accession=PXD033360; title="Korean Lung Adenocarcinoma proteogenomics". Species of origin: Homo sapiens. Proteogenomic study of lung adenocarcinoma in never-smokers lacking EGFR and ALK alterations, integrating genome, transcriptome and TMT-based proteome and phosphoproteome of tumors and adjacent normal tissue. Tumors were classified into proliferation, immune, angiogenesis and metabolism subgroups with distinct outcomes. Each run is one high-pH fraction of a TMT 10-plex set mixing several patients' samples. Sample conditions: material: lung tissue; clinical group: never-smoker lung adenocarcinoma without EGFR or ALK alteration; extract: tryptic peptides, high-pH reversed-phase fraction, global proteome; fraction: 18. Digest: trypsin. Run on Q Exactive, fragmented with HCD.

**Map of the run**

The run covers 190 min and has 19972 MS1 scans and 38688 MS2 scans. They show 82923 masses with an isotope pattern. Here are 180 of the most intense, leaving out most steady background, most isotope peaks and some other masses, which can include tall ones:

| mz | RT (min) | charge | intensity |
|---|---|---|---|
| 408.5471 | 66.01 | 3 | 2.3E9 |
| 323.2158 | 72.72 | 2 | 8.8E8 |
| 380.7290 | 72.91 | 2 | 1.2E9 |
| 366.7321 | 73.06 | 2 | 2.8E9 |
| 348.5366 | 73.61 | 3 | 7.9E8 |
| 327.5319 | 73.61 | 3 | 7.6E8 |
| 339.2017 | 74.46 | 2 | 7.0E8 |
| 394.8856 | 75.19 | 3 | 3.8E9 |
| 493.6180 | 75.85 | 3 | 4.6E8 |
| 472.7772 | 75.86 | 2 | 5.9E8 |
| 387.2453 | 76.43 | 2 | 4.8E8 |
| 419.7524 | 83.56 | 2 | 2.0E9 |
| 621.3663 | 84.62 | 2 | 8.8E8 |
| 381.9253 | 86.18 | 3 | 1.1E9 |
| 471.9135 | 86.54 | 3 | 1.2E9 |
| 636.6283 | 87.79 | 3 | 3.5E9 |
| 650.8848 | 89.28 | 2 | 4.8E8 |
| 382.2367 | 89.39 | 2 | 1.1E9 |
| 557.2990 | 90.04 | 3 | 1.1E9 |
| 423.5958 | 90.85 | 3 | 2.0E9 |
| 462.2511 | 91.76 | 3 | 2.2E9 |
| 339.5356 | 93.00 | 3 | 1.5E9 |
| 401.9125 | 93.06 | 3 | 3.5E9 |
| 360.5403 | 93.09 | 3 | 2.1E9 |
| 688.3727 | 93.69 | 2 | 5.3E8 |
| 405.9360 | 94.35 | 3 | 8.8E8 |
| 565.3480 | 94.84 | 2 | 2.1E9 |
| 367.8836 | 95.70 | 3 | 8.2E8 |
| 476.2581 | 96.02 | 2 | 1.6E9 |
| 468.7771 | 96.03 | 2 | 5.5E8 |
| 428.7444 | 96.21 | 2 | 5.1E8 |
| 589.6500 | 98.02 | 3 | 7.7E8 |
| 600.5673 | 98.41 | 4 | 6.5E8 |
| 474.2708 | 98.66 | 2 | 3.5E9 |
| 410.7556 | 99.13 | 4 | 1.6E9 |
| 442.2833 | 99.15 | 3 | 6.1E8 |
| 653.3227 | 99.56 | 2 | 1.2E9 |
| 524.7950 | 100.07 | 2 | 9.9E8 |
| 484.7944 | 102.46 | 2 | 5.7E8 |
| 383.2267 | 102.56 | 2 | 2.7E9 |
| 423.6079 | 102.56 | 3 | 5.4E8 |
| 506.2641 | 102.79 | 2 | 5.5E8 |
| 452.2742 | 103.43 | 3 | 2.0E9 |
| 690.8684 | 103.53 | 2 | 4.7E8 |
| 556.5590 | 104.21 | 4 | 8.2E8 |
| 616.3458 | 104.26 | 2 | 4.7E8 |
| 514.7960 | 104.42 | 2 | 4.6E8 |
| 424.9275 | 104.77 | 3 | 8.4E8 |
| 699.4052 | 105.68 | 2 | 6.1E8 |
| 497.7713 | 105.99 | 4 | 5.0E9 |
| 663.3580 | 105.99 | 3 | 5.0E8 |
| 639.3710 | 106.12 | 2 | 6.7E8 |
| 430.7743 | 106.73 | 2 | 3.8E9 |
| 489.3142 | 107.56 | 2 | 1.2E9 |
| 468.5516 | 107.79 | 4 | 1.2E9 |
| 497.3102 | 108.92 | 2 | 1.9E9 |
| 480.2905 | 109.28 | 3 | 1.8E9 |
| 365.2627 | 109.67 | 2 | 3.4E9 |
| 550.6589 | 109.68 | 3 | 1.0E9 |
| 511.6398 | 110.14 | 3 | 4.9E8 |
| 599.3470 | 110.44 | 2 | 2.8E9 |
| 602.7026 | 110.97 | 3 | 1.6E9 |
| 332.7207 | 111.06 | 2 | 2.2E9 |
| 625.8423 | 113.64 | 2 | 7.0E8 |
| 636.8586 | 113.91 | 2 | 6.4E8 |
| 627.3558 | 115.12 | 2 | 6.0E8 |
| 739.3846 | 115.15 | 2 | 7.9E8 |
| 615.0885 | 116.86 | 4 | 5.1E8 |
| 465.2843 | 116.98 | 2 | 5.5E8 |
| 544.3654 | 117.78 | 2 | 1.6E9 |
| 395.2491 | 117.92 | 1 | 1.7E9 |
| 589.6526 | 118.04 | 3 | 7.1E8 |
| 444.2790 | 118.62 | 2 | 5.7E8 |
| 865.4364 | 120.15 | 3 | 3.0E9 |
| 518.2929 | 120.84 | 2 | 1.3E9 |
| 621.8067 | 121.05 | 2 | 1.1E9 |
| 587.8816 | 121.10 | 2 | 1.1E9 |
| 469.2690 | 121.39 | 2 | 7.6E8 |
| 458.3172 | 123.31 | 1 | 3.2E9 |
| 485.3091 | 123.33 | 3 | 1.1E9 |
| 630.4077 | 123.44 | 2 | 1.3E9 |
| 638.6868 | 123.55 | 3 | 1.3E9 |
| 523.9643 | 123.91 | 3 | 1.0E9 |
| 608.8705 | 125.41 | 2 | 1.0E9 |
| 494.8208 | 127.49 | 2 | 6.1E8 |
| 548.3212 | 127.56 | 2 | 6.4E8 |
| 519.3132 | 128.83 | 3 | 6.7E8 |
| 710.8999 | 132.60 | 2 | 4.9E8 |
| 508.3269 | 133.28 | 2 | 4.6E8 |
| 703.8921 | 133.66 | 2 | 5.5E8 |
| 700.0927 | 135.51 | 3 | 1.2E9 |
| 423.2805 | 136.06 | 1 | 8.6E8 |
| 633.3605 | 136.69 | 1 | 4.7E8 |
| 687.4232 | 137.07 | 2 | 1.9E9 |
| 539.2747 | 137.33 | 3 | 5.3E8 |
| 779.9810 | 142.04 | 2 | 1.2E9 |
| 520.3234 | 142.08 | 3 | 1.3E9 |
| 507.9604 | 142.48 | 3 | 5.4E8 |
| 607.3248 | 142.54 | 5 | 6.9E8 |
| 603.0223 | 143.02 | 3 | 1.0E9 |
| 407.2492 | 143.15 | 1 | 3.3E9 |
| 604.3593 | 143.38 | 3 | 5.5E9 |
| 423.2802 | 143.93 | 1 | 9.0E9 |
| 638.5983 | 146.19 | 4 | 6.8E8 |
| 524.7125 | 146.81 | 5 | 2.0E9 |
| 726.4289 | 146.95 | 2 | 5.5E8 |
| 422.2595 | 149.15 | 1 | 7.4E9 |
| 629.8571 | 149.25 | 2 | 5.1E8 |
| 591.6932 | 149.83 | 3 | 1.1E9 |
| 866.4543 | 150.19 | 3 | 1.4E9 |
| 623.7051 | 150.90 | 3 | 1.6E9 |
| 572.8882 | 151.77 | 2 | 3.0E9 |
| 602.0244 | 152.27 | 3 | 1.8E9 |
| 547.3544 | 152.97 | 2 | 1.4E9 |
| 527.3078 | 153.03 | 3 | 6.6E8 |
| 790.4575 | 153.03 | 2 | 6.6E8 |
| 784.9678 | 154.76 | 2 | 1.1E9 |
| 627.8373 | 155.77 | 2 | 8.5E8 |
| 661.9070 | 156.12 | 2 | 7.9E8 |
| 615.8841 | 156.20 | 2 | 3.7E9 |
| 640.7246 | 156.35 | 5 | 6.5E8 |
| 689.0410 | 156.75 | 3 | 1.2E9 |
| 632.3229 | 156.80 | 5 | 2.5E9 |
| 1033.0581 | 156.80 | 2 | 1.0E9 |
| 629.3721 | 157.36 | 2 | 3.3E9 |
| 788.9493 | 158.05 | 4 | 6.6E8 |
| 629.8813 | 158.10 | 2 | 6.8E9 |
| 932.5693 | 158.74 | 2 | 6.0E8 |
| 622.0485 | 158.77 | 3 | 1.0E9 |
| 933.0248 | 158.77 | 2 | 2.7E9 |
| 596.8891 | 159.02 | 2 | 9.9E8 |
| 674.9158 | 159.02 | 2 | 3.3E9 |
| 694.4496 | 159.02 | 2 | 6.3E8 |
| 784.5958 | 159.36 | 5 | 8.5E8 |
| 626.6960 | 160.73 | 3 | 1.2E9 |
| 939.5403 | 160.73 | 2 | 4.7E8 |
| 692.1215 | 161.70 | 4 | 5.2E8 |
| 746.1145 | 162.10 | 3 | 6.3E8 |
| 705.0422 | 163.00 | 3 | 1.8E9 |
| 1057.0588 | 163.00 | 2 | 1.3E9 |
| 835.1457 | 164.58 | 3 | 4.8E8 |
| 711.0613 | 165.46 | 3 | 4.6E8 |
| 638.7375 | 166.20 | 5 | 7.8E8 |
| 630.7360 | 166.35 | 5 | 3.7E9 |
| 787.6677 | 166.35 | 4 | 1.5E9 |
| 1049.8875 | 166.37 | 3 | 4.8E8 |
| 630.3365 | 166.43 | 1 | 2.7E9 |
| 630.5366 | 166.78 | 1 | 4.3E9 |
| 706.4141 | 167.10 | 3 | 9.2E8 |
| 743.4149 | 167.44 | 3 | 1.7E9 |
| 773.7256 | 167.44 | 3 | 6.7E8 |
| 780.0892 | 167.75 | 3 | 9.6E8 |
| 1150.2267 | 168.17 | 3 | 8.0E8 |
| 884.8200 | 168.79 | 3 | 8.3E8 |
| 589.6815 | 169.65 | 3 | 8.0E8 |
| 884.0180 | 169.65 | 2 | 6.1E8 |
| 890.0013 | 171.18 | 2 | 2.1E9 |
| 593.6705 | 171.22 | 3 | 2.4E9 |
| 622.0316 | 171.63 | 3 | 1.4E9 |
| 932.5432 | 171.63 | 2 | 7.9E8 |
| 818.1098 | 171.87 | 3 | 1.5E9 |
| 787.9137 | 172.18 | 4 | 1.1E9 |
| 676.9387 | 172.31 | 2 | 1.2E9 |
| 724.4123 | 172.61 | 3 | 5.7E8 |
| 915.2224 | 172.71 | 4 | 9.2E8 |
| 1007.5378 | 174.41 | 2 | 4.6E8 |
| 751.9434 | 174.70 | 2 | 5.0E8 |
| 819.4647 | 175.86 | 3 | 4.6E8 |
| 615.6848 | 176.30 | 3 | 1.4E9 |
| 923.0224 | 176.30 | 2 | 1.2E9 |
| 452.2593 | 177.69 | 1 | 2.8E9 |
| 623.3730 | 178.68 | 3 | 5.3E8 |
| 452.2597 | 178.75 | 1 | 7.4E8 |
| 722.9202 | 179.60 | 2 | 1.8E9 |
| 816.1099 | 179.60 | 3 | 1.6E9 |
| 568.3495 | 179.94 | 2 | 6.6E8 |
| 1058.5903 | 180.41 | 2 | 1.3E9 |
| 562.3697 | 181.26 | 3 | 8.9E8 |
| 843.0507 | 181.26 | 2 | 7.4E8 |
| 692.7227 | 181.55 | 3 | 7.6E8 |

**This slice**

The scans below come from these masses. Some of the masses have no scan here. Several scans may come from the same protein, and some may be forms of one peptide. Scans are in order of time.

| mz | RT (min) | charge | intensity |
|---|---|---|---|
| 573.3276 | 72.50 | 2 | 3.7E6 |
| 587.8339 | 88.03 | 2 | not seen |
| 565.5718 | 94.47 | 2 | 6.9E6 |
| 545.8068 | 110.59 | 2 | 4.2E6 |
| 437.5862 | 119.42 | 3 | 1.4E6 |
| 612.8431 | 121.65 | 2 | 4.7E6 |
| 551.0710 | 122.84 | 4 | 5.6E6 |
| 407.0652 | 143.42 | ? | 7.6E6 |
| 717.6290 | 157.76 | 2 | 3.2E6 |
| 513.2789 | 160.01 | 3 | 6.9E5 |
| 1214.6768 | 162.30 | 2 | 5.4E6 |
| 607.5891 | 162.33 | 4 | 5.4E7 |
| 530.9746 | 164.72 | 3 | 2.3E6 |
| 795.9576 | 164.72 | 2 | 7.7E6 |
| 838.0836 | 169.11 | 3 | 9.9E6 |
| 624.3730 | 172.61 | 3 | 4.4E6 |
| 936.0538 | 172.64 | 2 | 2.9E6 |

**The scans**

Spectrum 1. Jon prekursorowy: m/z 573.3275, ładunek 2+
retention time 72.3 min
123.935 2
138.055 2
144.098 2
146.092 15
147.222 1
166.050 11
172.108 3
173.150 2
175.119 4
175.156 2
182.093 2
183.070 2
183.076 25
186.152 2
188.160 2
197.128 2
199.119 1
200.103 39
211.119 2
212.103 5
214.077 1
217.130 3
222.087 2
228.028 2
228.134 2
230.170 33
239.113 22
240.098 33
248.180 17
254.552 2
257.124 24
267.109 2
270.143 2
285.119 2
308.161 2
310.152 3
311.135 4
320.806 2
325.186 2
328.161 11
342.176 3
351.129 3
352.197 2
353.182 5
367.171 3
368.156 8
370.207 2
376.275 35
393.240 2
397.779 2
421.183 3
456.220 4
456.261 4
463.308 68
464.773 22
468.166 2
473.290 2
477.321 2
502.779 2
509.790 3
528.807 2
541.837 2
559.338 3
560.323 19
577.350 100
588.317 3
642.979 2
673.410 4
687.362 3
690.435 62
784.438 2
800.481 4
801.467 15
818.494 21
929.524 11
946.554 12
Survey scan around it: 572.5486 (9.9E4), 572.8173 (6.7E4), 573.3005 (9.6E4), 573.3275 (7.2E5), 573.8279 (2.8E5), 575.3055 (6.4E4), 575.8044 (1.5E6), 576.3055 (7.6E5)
Possible sequences:
- AQQQLNSK[TMT6plex] 99%
Interpreted peaks:
mz,ion
172.108,a2
182.093,b2-H2O
183.076,b2-NH3
200.103,b2
228.134,int LN
230.170,tag ion
257.124,int QQ
310.152,b3-H2O
311.135,b3-NH3
328.161,b3
370.207,int QQL
376.275,y1
456.220,b4
463.308,y2
464.773,y6-H2O^2+
528.807,y7-H2O^2+
559.338,y3-H2O
560.323,y3-NH3
577.350,y3
673.410,y4-NH3
690.435,y4
800.481,y5-H2O
801.467,y5-NH3
818.494,y5
929.524,y6-NH3
946.554,y6

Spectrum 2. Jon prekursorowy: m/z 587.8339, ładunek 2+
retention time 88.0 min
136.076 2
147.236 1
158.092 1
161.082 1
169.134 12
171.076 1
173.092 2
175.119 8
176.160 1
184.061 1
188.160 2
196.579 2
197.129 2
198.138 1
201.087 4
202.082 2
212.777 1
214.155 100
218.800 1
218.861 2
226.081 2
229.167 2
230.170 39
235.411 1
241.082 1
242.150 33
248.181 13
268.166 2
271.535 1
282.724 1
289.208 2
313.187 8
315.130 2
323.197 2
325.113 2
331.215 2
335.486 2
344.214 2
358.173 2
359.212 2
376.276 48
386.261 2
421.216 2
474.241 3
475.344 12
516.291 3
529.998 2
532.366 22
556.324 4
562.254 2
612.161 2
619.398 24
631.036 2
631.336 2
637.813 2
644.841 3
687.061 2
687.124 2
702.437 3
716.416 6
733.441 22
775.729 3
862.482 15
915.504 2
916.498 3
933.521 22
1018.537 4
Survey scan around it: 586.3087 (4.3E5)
Possible sequences: unidentified

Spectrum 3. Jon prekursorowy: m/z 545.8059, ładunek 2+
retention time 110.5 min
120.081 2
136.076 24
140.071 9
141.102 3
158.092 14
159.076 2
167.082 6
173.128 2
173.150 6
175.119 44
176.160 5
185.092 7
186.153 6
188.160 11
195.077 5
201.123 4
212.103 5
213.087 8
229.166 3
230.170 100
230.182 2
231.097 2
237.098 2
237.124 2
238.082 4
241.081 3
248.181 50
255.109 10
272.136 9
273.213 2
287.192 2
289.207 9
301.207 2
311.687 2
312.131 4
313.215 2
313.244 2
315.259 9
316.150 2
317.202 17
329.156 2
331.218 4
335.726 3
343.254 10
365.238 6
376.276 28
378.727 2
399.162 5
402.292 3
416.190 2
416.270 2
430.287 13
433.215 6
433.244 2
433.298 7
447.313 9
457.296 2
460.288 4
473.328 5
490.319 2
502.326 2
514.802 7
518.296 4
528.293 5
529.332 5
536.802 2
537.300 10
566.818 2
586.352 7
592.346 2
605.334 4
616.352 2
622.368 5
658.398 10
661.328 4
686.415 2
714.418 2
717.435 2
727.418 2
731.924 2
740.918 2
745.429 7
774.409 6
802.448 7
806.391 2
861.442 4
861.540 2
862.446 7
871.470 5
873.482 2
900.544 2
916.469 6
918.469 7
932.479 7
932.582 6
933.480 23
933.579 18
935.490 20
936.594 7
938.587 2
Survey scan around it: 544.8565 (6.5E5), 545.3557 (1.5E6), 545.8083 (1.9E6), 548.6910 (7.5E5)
Possible sequences:
- [TMT6plex]-SLDLSGNR 98%
Interpreted peaks:
mz,ion
158.092,y1-NH3
175.119,y1
230.170,tag ion
272.136,y2-NH3
289.207,a1
316.150,int DLS
317.202,b1
329.156,y3-NH3
402.292,a2
416.190,y4-NH3
430.287,b2
433.215,y4
528.293,y5-H2O
536.802,precursor-H2O^2+
658.398,b4
661.328,y6
717.435,a5
727.418,b5-H2O
745.429,b5
774.409,y7
802.448,b6

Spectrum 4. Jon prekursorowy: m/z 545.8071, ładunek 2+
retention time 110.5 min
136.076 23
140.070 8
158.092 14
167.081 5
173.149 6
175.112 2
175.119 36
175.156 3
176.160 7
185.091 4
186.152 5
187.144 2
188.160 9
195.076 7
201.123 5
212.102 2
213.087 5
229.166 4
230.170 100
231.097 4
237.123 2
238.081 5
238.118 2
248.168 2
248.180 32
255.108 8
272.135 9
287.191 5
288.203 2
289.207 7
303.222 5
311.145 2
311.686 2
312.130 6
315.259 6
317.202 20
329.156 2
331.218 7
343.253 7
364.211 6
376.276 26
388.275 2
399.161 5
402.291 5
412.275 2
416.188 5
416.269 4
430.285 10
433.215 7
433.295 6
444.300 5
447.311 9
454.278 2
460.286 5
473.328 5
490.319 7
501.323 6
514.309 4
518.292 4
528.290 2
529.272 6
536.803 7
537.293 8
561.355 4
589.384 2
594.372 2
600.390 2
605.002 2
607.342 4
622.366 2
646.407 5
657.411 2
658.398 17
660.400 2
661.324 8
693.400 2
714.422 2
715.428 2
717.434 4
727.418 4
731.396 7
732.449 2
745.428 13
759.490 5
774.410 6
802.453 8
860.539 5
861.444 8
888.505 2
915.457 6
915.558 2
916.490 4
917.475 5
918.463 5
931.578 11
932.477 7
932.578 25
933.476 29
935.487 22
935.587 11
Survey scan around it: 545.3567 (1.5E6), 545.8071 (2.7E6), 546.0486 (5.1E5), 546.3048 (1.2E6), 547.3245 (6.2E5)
Same precursor as scan 3 and at about the same time. The peaks in common include scan 3's b2, b4, b5, b6, y1, y4, y6 and y7.
Possible sequences:
- [TMT6plex]-SLDLSGNR 98%
Interpreted peaks:
mz,ion
158.092,y1-NH3
175.119,y1
230.170,tag ion
272.135,y2-NH3
289.207,a1
317.202,b1
329.156,y3-NH3
402.291,a2
412.275,b2-H2O
416.188,y4-NH3
430.285,b2
433.215,y4
528.290,y5-H2O
529.272,y5-NH3
536.803,precursor-H2O^2+
537.293,precursor-NH3^2+
658.398,b4
661.324,y6
717.434,a5
727.418,b5-H2O
745.428,b5
774.410,y7
802.453,b6
916.490,b7

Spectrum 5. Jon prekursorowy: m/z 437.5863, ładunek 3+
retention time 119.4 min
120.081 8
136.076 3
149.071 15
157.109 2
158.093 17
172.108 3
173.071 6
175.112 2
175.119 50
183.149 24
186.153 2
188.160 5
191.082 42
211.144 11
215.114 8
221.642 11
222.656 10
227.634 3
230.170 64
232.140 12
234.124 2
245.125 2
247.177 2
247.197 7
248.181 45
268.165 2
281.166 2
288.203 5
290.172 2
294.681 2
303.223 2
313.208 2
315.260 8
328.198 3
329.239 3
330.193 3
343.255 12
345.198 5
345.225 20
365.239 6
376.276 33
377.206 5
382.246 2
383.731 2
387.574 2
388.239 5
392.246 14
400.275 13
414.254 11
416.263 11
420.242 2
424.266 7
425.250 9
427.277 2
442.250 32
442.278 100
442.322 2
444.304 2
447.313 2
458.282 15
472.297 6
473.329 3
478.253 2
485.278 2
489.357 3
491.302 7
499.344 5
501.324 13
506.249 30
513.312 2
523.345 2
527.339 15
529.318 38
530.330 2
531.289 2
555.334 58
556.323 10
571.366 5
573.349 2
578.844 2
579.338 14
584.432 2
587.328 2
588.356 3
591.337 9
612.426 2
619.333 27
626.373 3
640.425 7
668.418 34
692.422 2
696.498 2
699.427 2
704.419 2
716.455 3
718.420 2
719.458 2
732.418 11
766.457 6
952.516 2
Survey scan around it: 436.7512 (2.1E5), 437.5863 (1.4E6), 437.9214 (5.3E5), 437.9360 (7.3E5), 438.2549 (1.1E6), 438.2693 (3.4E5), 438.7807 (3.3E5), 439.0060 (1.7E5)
Possible sequences:
- [TMT6plex]-M[Oxidation]ELLHPLGR 99%
Interpreted peaks:
mz,ion
157.109,y1-H2O
158.093,y1-NH3
175.119,y1
215.114,y2-NH3
221.642,y4^2+
230.170,tag ion
232.140,y2
268.165,int PLG
290.172,y5^2+
328.198,y3-NH3
345.225,y3
377.206,b1
424.266,y4-H2O
425.250,y4-NH3
442.250,b2-CH4SO
442.278,y4
478.253,a2
506.249,b2
555.334,b3-CH4SO
579.338,y5
591.337,a3
619.333,b3
668.418,b4-CH4SO
692.422,y6
704.419,a4
732.418,b4

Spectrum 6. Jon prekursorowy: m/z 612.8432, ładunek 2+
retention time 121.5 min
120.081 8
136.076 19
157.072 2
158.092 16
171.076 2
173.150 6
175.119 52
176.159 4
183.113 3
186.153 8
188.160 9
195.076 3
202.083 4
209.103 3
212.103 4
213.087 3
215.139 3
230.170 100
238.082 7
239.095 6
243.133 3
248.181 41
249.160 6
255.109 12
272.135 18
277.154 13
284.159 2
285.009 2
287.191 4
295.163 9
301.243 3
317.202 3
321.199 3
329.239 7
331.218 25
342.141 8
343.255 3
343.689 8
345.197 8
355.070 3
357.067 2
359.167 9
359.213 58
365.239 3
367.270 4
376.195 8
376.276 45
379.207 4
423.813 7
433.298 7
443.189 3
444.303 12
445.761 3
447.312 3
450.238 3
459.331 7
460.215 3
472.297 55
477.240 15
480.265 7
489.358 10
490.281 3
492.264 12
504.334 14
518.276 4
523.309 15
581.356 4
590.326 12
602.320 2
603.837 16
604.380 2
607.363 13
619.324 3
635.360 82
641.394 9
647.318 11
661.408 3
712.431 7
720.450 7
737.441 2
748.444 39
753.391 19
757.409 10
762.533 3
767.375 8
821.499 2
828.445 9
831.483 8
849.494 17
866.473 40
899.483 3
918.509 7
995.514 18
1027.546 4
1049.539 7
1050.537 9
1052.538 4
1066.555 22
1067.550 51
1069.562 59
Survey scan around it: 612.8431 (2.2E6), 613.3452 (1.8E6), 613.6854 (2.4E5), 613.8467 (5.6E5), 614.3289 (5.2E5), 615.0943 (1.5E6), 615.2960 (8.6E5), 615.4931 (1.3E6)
Possible sequences:
- [TMT6plex]-ELYLTSNR 99%
Interpreted peaks:
mz,ion
136.076,Imm-Y
158.092,y1-NH3
175.119,y1
202.083,int SN
215.139,int LT
230.170,tag ion
249.160,int LY-CO
272.135,y2-NH3
277.154,int LY
331.218,a1
359.167,y3-NH3
359.213,b1
376.195,y3
444.303,a2
460.215,y4-NH3
472.297,b2
477.240,y4
590.326,y5
603.837,precursor-H2O^2+
607.363,a3
635.360,b3
720.450,a4
748.444,b4
753.391,y6
821.499,a5
831.483,b5-H2O
849.494,b5
866.473,y7
918.509,b6-H2O

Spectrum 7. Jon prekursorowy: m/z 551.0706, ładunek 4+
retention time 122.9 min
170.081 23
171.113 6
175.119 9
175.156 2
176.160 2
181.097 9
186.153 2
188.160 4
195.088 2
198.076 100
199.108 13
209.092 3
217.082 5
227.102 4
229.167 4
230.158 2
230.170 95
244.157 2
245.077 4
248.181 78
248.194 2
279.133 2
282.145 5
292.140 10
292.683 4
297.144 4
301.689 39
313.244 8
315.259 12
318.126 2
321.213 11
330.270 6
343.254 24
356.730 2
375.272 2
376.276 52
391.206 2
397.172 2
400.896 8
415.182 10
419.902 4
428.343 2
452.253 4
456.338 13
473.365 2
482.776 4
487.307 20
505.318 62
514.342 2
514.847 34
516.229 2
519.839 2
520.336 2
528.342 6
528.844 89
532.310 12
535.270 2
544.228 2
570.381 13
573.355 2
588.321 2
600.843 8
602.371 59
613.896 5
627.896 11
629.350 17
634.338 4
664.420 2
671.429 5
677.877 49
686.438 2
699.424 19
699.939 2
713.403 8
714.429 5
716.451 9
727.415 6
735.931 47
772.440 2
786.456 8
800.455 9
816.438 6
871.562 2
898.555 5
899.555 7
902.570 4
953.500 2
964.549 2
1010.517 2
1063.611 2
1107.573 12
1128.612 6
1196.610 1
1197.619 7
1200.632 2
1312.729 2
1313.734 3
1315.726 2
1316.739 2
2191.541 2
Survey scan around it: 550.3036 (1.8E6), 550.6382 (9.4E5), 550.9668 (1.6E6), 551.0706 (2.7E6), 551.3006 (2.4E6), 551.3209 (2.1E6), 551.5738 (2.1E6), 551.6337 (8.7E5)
Possible sequences:
- [TMT6plex]-ILNEK[TMT6plex]PTTDEPEK[TMT6plex] 99%
Interpreted peaks:
mz,ion
171.113,int PT-CO
181.097,int PT-H2O
199.108,int PT
209.092,int EP-H2O
217.082,int TD
227.102,int EP
230.170,tag ion
244.157,y2-H2O^2+
245.077,int DE
292.683,y3-H2O^2+
301.689,y3^2+
315.259,a1
343.254,b1
376.276,y1
415.182,int PTTD
428.343,a2
456.338,b2
487.307,y2-H2O
505.318,y2
519.839,b5-H2O^2+
520.336,b5-NH3^2+
528.844,b5^2+
544.228,int PTTDE
570.381,b3
602.371,y3
627.896,b7^2+
671.429,a4
699.424,b4
713.403,y4-H2O
714.429,int LNEK[TMT6plex]
727.415,b9-NH3^2+
735.931,b9^2+
800.455,b10^2+

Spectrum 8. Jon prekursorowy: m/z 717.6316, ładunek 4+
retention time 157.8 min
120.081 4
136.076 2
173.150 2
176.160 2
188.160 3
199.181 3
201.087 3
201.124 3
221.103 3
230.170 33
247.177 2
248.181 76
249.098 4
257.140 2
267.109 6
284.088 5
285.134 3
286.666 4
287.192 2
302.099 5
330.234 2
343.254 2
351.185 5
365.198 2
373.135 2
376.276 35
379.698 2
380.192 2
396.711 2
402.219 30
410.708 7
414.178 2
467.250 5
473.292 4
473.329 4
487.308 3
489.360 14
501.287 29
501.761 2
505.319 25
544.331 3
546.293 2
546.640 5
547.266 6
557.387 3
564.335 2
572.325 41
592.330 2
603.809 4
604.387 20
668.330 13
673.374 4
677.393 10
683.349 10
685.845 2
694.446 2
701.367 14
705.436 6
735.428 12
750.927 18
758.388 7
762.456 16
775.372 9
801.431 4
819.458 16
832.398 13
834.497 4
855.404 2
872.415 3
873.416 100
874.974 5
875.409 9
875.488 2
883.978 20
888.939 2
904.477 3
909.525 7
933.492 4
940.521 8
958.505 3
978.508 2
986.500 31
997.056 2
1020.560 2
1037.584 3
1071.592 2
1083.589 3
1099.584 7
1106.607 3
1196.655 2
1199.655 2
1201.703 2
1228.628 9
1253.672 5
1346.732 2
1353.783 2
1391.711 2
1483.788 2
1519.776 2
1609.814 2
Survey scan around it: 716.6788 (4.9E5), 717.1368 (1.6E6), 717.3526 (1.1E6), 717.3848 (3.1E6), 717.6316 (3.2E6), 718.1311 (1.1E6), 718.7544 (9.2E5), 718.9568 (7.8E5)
Possible sequences:
- [TMT6plex]-AGGMHHIC[Carbamidomethyl]IEVDNINAAVMDLK[TMT6plex] via the M+1 peak 85%
- none of these 15%
Interpreted peaks:
mz,ion
230.170,tag ion
330.234,a2
376.276,y1
410.708,b6^2+
467.250,b7^2+
489.360,y2
546.293,b4
547.266,b8^2+
603.809,b9^2+
604.387,y3
668.330,b10^2+
683.349,b5
735.428,y4
775.372,b12^2+
832.398,b13^2+
834.497,y5
888.939,b14^2+
933.492,b7

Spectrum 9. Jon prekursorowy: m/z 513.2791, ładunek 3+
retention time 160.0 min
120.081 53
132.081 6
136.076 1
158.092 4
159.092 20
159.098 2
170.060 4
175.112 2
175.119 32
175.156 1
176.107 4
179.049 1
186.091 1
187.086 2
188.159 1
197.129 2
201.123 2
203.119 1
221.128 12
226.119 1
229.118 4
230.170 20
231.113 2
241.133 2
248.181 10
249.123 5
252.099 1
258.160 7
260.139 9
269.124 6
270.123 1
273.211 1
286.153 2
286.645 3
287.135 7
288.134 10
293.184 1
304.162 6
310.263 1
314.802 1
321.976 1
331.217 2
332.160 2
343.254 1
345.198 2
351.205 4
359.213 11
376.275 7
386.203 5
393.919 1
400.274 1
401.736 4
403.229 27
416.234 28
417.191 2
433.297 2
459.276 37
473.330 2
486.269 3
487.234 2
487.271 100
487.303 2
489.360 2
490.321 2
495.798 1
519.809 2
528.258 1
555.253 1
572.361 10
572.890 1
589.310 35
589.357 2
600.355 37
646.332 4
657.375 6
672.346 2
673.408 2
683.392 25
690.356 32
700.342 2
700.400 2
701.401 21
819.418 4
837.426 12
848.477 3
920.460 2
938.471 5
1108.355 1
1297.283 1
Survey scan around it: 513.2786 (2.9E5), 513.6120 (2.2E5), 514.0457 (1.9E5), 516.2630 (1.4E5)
Possible sequences:
- [TMT6plex]-EGAITFTWVER 99%
Interpreted peaks:
mz,ion
120.081,Imm-F
158.092,y1-NH3
159.092,Imm-W
175.119,y1
201.123,int VE-CO
221.128,int TF-CO
229.118,int VE
230.170,tag ion
231.113,int TF-H2O
249.123,int TF
260.139,int TW-CO
270.123,int TW-H2O
286.153,y2-H2O
286.645,y4-NH3^2+
287.135,y2-NH3
288.134,int TW
304.162,y2
331.217,a1
359.213,b1
386.203,y3-NH3
403.229,y3
416.234,b2
459.276,a3
487.271,b3
572.361,a4
589.310,y4
600.355,b4
672.346,y5-H2O
673.408,a5
683.392,b5-H2O
690.356,y5
701.401,b5
819.418,y6-H2O
837.426,y6
848.477,b6
920.460,y7-H2O
938.471,y7

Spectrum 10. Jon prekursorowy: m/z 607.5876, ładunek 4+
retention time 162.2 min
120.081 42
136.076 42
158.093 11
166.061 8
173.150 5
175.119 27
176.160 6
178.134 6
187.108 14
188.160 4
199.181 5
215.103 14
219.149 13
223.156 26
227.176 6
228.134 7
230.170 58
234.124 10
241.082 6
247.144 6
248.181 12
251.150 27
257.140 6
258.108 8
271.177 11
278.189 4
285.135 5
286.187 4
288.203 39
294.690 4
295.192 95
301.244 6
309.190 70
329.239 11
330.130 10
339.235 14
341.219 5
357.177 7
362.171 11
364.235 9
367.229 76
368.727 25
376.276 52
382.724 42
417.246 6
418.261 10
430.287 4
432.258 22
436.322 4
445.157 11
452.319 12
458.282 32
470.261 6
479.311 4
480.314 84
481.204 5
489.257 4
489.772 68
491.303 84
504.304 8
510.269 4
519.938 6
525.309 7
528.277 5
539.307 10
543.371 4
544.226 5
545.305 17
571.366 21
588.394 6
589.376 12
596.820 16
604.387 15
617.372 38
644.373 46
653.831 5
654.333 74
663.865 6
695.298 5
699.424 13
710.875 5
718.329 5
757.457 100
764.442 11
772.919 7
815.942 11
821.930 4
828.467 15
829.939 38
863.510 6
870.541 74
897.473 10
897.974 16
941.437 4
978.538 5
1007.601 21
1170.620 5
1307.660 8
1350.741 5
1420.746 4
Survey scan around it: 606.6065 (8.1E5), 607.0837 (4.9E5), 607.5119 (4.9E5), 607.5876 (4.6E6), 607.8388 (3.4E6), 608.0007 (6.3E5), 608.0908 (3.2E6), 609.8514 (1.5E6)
Possible sequences:
- [TMT6plex]-HLHFVDVDDLHIIVQELR 99%
Interpreted peaks:
mz,ion
120.081,Imm-F
158.093,y1-NH3
175.119,y1
187.108,int VD-CO
199.181,int II-CO
215.103,int VD
219.149,int FV-CO
223.156,int LH-CO
227.176,int II
228.134,int VQ
230.170,tag ion
247.144,int FV
251.150,int LH
257.140,int HF-CO
258.108,int QE
271.177,y2-NH3
285.135,int HF
288.203,y2
309.190,b3^2+
330.130,int DVD
339.235,a1
341.219,int IVQ
357.177,int VQE
362.171,int FVD
364.235,int LHI
367.229,b1
382.724,b4^2+
417.246,y3
432.258,b5^2+
445.157,int DVDD
452.319,a2
470.261,int IVQE
480.314,b2
481.204,int DDLH
489.772,b6^2+
504.304,y8^2+
519.938,b11^3+
528.277,y4-NH3
539.307,b7^2+
545.305,y4
589.376,a3
596.820,b8^2+
617.372,b3
644.373,y5
654.333,b9^2+
710.875,b10^2+
757.457,y6
764.442,b4
863.510,b5
870.541,y7
897.473,y15-NH3^2+
897.974,y15-NH3^2+ 13C
978.538,b6
1007.601,y8
1307.660,b9
1350.741,y11
1420.746,b10

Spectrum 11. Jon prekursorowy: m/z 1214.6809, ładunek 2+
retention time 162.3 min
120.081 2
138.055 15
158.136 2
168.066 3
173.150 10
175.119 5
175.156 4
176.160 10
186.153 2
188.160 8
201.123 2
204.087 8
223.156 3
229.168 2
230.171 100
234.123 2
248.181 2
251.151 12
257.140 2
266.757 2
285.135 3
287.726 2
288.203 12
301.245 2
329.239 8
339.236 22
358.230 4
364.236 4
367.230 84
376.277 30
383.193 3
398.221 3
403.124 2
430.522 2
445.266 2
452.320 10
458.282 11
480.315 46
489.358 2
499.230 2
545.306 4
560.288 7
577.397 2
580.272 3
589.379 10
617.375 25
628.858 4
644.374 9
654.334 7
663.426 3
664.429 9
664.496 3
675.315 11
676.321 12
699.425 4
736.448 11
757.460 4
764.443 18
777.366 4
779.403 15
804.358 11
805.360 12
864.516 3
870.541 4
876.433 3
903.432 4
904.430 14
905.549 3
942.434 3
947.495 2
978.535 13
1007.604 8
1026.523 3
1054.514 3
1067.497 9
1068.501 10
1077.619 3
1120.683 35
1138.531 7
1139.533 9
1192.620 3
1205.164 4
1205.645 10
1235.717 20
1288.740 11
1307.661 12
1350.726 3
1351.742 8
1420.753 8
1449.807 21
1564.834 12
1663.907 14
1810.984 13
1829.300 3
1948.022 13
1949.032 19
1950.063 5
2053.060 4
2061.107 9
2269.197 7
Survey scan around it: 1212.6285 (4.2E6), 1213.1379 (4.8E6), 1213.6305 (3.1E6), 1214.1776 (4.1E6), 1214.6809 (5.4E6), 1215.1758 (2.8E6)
Possible sequences:
- [TMT6plex]-HLHFVDVDDLHIIVQELR via the M+1 peak 90%
Interpreted peaks:
mz,ion
120.081,Imm-F
175.119,y1
223.156,int LH-CO
230.171,tag ion
251.151,int LH
257.140,int HF-CO
285.135,int HF
288.203,y2
339.236,a1
364.236,int LHI
367.230,b1
398.221,int LHF
452.320,a2
480.315,b2
499.230,int HFVD
545.306,y4
589.379,a3
617.375,b3
644.374,y5
654.334,b9^2+
736.448,a4
757.460,y6
764.443,b4
779.403,b11^2+
870.541,y7
978.535,b6
1007.604,y8
1077.619,b7
1120.683,y9
1192.620,b8
1205.164,precursor-H2O^2+
1205.645,precursor-NH3^2+
1235.717,y10
1307.661,b9
1350.726,y11
1420.753,b10
1449.807,y12
1564.834,y13
1663.907,y14
1810.984,y15
1948.022,y16
1949.032,y16 13C
2061.107,y17

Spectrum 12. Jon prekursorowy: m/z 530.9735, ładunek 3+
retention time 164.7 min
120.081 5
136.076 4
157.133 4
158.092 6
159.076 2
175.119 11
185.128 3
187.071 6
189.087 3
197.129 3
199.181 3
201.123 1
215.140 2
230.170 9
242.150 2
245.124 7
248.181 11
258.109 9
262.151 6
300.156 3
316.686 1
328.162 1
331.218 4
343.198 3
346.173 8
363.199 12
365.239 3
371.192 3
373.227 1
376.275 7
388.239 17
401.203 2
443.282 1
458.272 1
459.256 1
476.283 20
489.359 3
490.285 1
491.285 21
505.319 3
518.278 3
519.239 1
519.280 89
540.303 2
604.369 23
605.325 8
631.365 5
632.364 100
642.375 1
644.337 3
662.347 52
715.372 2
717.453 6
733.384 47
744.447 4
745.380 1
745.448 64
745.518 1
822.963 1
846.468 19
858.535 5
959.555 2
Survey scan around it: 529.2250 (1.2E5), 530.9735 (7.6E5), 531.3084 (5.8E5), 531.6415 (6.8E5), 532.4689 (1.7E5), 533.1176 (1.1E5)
Possible sequences:
- [TMT6plex]-TGMILLAGEITSR 99%
Interpreted peaks:
mz,ion
157.133,int LA-CO
158.092,y1-NH3
159.076,int GE-CO
175.119,y1
185.128,int LA
187.071,int GE
189.087,int TS
197.129,int IT-H2O
215.140,int IT
230.170,tag ion
242.150,int LAG
245.124,y2-NH3
258.109,int AGE
262.151,y2
300.156,int GEI
331.218,b1
346.173,y3-NH3
363.199,y3
371.192,int LAGE
388.239,b2
401.203,int GEIT
458.272,y4-H2O
459.256,y4-NH3
476.283,y4
491.285,a3
519.280,b3
604.369,a4
605.325,y5
632.364,b4
644.337,y6-H2O
662.347,y6
715.372,y7-H2O
717.453,a5
733.384,y7
745.448,b5
846.468,y8
858.535,b6
959.555,y9

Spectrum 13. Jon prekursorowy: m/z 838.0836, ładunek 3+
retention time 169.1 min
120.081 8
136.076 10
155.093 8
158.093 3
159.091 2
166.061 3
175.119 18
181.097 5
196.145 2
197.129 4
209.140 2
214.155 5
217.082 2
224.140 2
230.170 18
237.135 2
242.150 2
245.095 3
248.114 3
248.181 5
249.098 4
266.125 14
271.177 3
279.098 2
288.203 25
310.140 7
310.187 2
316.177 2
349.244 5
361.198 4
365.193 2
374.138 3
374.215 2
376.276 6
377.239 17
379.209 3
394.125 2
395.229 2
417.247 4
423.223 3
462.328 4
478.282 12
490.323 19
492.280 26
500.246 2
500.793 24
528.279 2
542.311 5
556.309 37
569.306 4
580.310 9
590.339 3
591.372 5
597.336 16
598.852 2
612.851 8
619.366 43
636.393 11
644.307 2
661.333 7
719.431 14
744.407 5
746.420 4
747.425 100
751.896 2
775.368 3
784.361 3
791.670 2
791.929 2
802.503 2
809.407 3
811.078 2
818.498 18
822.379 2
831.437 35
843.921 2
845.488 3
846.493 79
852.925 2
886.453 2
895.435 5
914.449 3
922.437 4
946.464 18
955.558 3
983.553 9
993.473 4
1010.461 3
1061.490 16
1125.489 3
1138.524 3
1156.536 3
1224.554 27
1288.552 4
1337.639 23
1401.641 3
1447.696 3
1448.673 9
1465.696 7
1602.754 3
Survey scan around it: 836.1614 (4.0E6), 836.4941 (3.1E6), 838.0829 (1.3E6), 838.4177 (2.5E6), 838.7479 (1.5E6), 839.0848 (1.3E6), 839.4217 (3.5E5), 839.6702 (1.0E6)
Possible sequences:
- [TMT6plex]-FLEQVHQLYDDSFPM[Oxidation]EIR 99%
Interpreted peaks:
mz,ion
120.081,Imm-F
136.076,Imm-Y
158.093,y1-NH3
175.119,y1
209.140,int VH-CO
214.155,int QL-CO
230.170,tag ion
237.135,int VH
242.150,int QL
245.095,int PM[Oxidation]
266.125,int HQ
271.177,y2-NH3
279.098,int YD
288.203,y2
349.244,a1
365.193,int QVH
374.138,int PM[Oxidation]E
377.239,b1
379.209,int HQL
394.125,int YDD
417.247,y3
462.328,a2
490.323,b2
492.280,b6^2+
556.309,b7^2+
591.372,a3
597.336,y5-CH4SO
612.851,b8^2+
619.366,b3
644.307,y5-NH3
661.333,y5
719.431,a4
744.407,y6-CH4SO
747.425,b4
751.896,b10^2+
809.407,b11^2+
818.498,a5
831.437,y7-CH4SO
843.921,b12-H2O^2+
846.493,b5
852.925,b12^2+
895.435,y7
946.464,y8-CH4SO
955.558,a6
983.553,b6
1010.461,y8
1061.490,y9-CH4SO
1125.489,y9
1224.554,y10-CH4SO
1288.552,y10
1337.639,y11-CH4SO
1401.641,y11
1465.696,y12-CH4SO
1602.754,y13-CH4SO

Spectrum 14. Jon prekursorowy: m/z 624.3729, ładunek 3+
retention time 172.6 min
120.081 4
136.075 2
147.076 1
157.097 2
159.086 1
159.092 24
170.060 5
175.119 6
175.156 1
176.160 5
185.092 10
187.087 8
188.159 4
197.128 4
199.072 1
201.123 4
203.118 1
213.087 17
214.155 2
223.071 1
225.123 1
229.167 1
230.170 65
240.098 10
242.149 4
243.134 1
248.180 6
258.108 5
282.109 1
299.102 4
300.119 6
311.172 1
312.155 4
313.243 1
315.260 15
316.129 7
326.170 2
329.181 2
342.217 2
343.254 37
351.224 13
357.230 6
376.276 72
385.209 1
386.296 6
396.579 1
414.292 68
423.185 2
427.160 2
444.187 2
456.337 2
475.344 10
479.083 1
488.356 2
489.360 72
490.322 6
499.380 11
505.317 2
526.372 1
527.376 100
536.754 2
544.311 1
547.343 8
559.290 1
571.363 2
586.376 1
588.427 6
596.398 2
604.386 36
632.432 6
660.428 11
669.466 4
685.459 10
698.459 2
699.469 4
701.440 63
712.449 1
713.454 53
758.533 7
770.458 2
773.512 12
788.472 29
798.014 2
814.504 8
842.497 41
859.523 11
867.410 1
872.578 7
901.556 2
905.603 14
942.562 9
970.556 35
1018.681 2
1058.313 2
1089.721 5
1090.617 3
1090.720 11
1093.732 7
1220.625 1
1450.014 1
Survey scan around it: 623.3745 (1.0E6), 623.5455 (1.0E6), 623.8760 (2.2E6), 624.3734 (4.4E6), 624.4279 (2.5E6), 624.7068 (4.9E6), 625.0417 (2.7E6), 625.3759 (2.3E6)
Possible sequences:
- [TMT6plex]-LAIWEQLSPDIK[TMT6plex] 99%
Interpreted peaks:
mz,ion
157.097,int SP-CO
159.092,Imm-W
185.092,int SP
201.123,int LS
213.087,int PD
214.155,int QL-CO
230.170,tag ion
240.098,int EQ-H2O
242.149,int QL
258.108,int EQ
282.109,int SPD-H2O
300.119,int SPD
311.172,int QLS-H2O
315.260,a1
316.129,int WE
326.170,int PDI
329.181,int QLS
342.217,y4-H2O^2+
343.254,b1
351.224,y4^2+
376.276,y1
386.296,a2
414.292,b2
444.187,int WEQ
489.360,y2
499.380,a3
527.376,b3
586.376,y3-H2O
604.386,y3
685.459,a4
701.440,y4
713.454,b4
770.458,y5-H2O
788.472,y5
814.504,a5
842.497,b5
901.556,y6
942.562,a6
970.556,b6
Probable co-eluting peptide: [TMT6plex]-LFGLLVK[TMT6plex] (2+, m/z 624.43): y2 475.344, b2 490.322, b3 547.343, y3 588.427, b4 660.428, y5 758.533, b5 773.512, b6 872.578, y6 905.603

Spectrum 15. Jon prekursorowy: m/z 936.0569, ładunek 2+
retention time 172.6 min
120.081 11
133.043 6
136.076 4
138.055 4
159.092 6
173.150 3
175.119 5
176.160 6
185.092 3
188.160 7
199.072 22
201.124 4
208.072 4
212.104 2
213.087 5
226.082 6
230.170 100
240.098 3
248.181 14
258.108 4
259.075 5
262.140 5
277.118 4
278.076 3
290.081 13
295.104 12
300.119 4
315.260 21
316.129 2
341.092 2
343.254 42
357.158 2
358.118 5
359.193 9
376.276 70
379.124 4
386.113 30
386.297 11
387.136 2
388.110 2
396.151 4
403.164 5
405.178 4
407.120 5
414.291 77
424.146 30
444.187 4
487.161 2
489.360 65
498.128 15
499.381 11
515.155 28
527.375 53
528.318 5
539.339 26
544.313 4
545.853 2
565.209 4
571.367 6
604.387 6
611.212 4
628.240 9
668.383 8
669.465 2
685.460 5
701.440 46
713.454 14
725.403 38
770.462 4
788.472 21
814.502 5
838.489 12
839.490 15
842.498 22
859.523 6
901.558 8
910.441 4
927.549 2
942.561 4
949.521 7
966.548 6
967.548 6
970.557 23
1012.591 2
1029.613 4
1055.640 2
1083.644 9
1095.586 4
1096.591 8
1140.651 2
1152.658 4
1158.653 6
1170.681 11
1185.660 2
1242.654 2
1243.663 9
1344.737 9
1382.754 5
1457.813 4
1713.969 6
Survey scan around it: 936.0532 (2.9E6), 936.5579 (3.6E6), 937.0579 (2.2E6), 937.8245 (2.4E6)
The same neutral mass as scan 14, in a different charge state and at about the same time. Shared peaks include scan 14's b5, b6, y1, y2, y3, y4, y5 and y6.
Possible sequences:
- [TMT6plex]-LAIWEQLSPDIK[TMT6plex] 99%
Interpreted peaks:
mz,ion
159.092,Imm-W
185.092,int SP
201.124,int LS
213.087,int PD
230.170,tag ion
240.098,int EQ-H2O
258.108,int EQ
300.119,int SPD
315.260,a1
316.129,int WE
343.254,b1
376.276,y1
386.297,a2
414.291,b2
444.187,int WEQ
489.360,y2
499.381,a3
527.375,b3
604.387,y3
685.460,a4
701.440,y4
713.454,b4
770.462,y5-H2O
788.472,y5
814.502,a5
842.498,b5
901.558,y6
927.549,precursor-NH3^2+
942.561,a6
970.557,b6
1012.591,y7-NH3
1029.613,y7
1055.640,a7
1083.644,b7
1140.651,y8-H2O
1152.658,b8-H2O
1158.653,y8
1170.681,b8
1344.737,y9
1382.754,b10
1457.813,y10

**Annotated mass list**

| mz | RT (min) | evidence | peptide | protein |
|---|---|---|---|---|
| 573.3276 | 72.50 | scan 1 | AQQQLNSK[TMT6plex] | SLK |
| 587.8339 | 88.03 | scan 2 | unknown | - |
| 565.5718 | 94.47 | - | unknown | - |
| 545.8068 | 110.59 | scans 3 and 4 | [TMT6plex]-SLDLSGNR | PODN |
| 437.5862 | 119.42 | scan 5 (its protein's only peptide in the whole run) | [TMT6plex]-M[Oxidation]ELLHPLGR | MCEE (rests on one peptide) |
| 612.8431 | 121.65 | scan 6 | [TMT6plex]-ELYLTSNR | PODN |
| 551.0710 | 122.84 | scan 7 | [TMT6plex]-ILNEK[TMT6plex]PTTDEPEK[TMT6plex] | SLK |
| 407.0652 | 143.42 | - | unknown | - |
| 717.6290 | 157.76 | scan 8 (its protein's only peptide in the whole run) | [TMT6plex]-AGGMHHIC[Carbamidomethyl]IEVDNINAAVMDLK[TMT6plex] via the M+1 peak | MCEE (rests on one peptide) |
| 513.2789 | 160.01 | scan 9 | [TMT6plex]-EGAITFTWVER | STAT1 |
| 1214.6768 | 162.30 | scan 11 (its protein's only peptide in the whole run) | [TMT6plex]-HLHFVDVDDLHIIVQELR via the M+1 peak | VWA1 (rests on one peptide) |
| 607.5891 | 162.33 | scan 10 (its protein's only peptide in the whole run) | [TMT6plex]-HLHFVDVDDLHIIVQELR | VWA1 (rests on one peptide) |
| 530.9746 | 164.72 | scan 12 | [TMT6plex]-TGMILLAGEITSR | MAT2A |
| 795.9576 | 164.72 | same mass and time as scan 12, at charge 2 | [TMT6plex]-TGMILLAGEITSR | MAT2A |
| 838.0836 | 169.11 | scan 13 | [TMT6plex]-FLEQVHQLYDDSFPM[Oxidation]EIR | STAT1 |
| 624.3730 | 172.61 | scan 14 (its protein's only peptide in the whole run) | [TMT6plex]-LAIWEQLSPDIK[TMT6plex] | DHRS9 (rests on one peptide) |
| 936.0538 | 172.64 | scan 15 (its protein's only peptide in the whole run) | [TMT6plex]-LAIWEQLSPDIK[TMT6plex] | DHRS9 (rests on one peptide) |

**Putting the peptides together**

- Scans 1 and 7: 2 peptides of STE20-like serine/threonine-protein kinase (SLK, Q9H2G2). These scans cover residues 380-392 and 844-851 of its 1235 residues.
- Scans 3, 4 and 6: 2 peptides of Podocan (PODN, Q7Z5L7). These scans cover residues 434-441 and 479-486 of its 613 residues.
- Scans 5 and 8: 2 peptides of Methylmalonyl-CoA epimerase, mitochondrial (MCEE, Q96PE7). These scans cover residues 96-104 and 117-138 of its 176 residues.
- Scans 9 and 13: 2 peptides of Signal transducer and activator of transcription 1-alpha/beta (STAT1, P42224). These scans cover residues 14-31 and 609-619 of its 750 residues.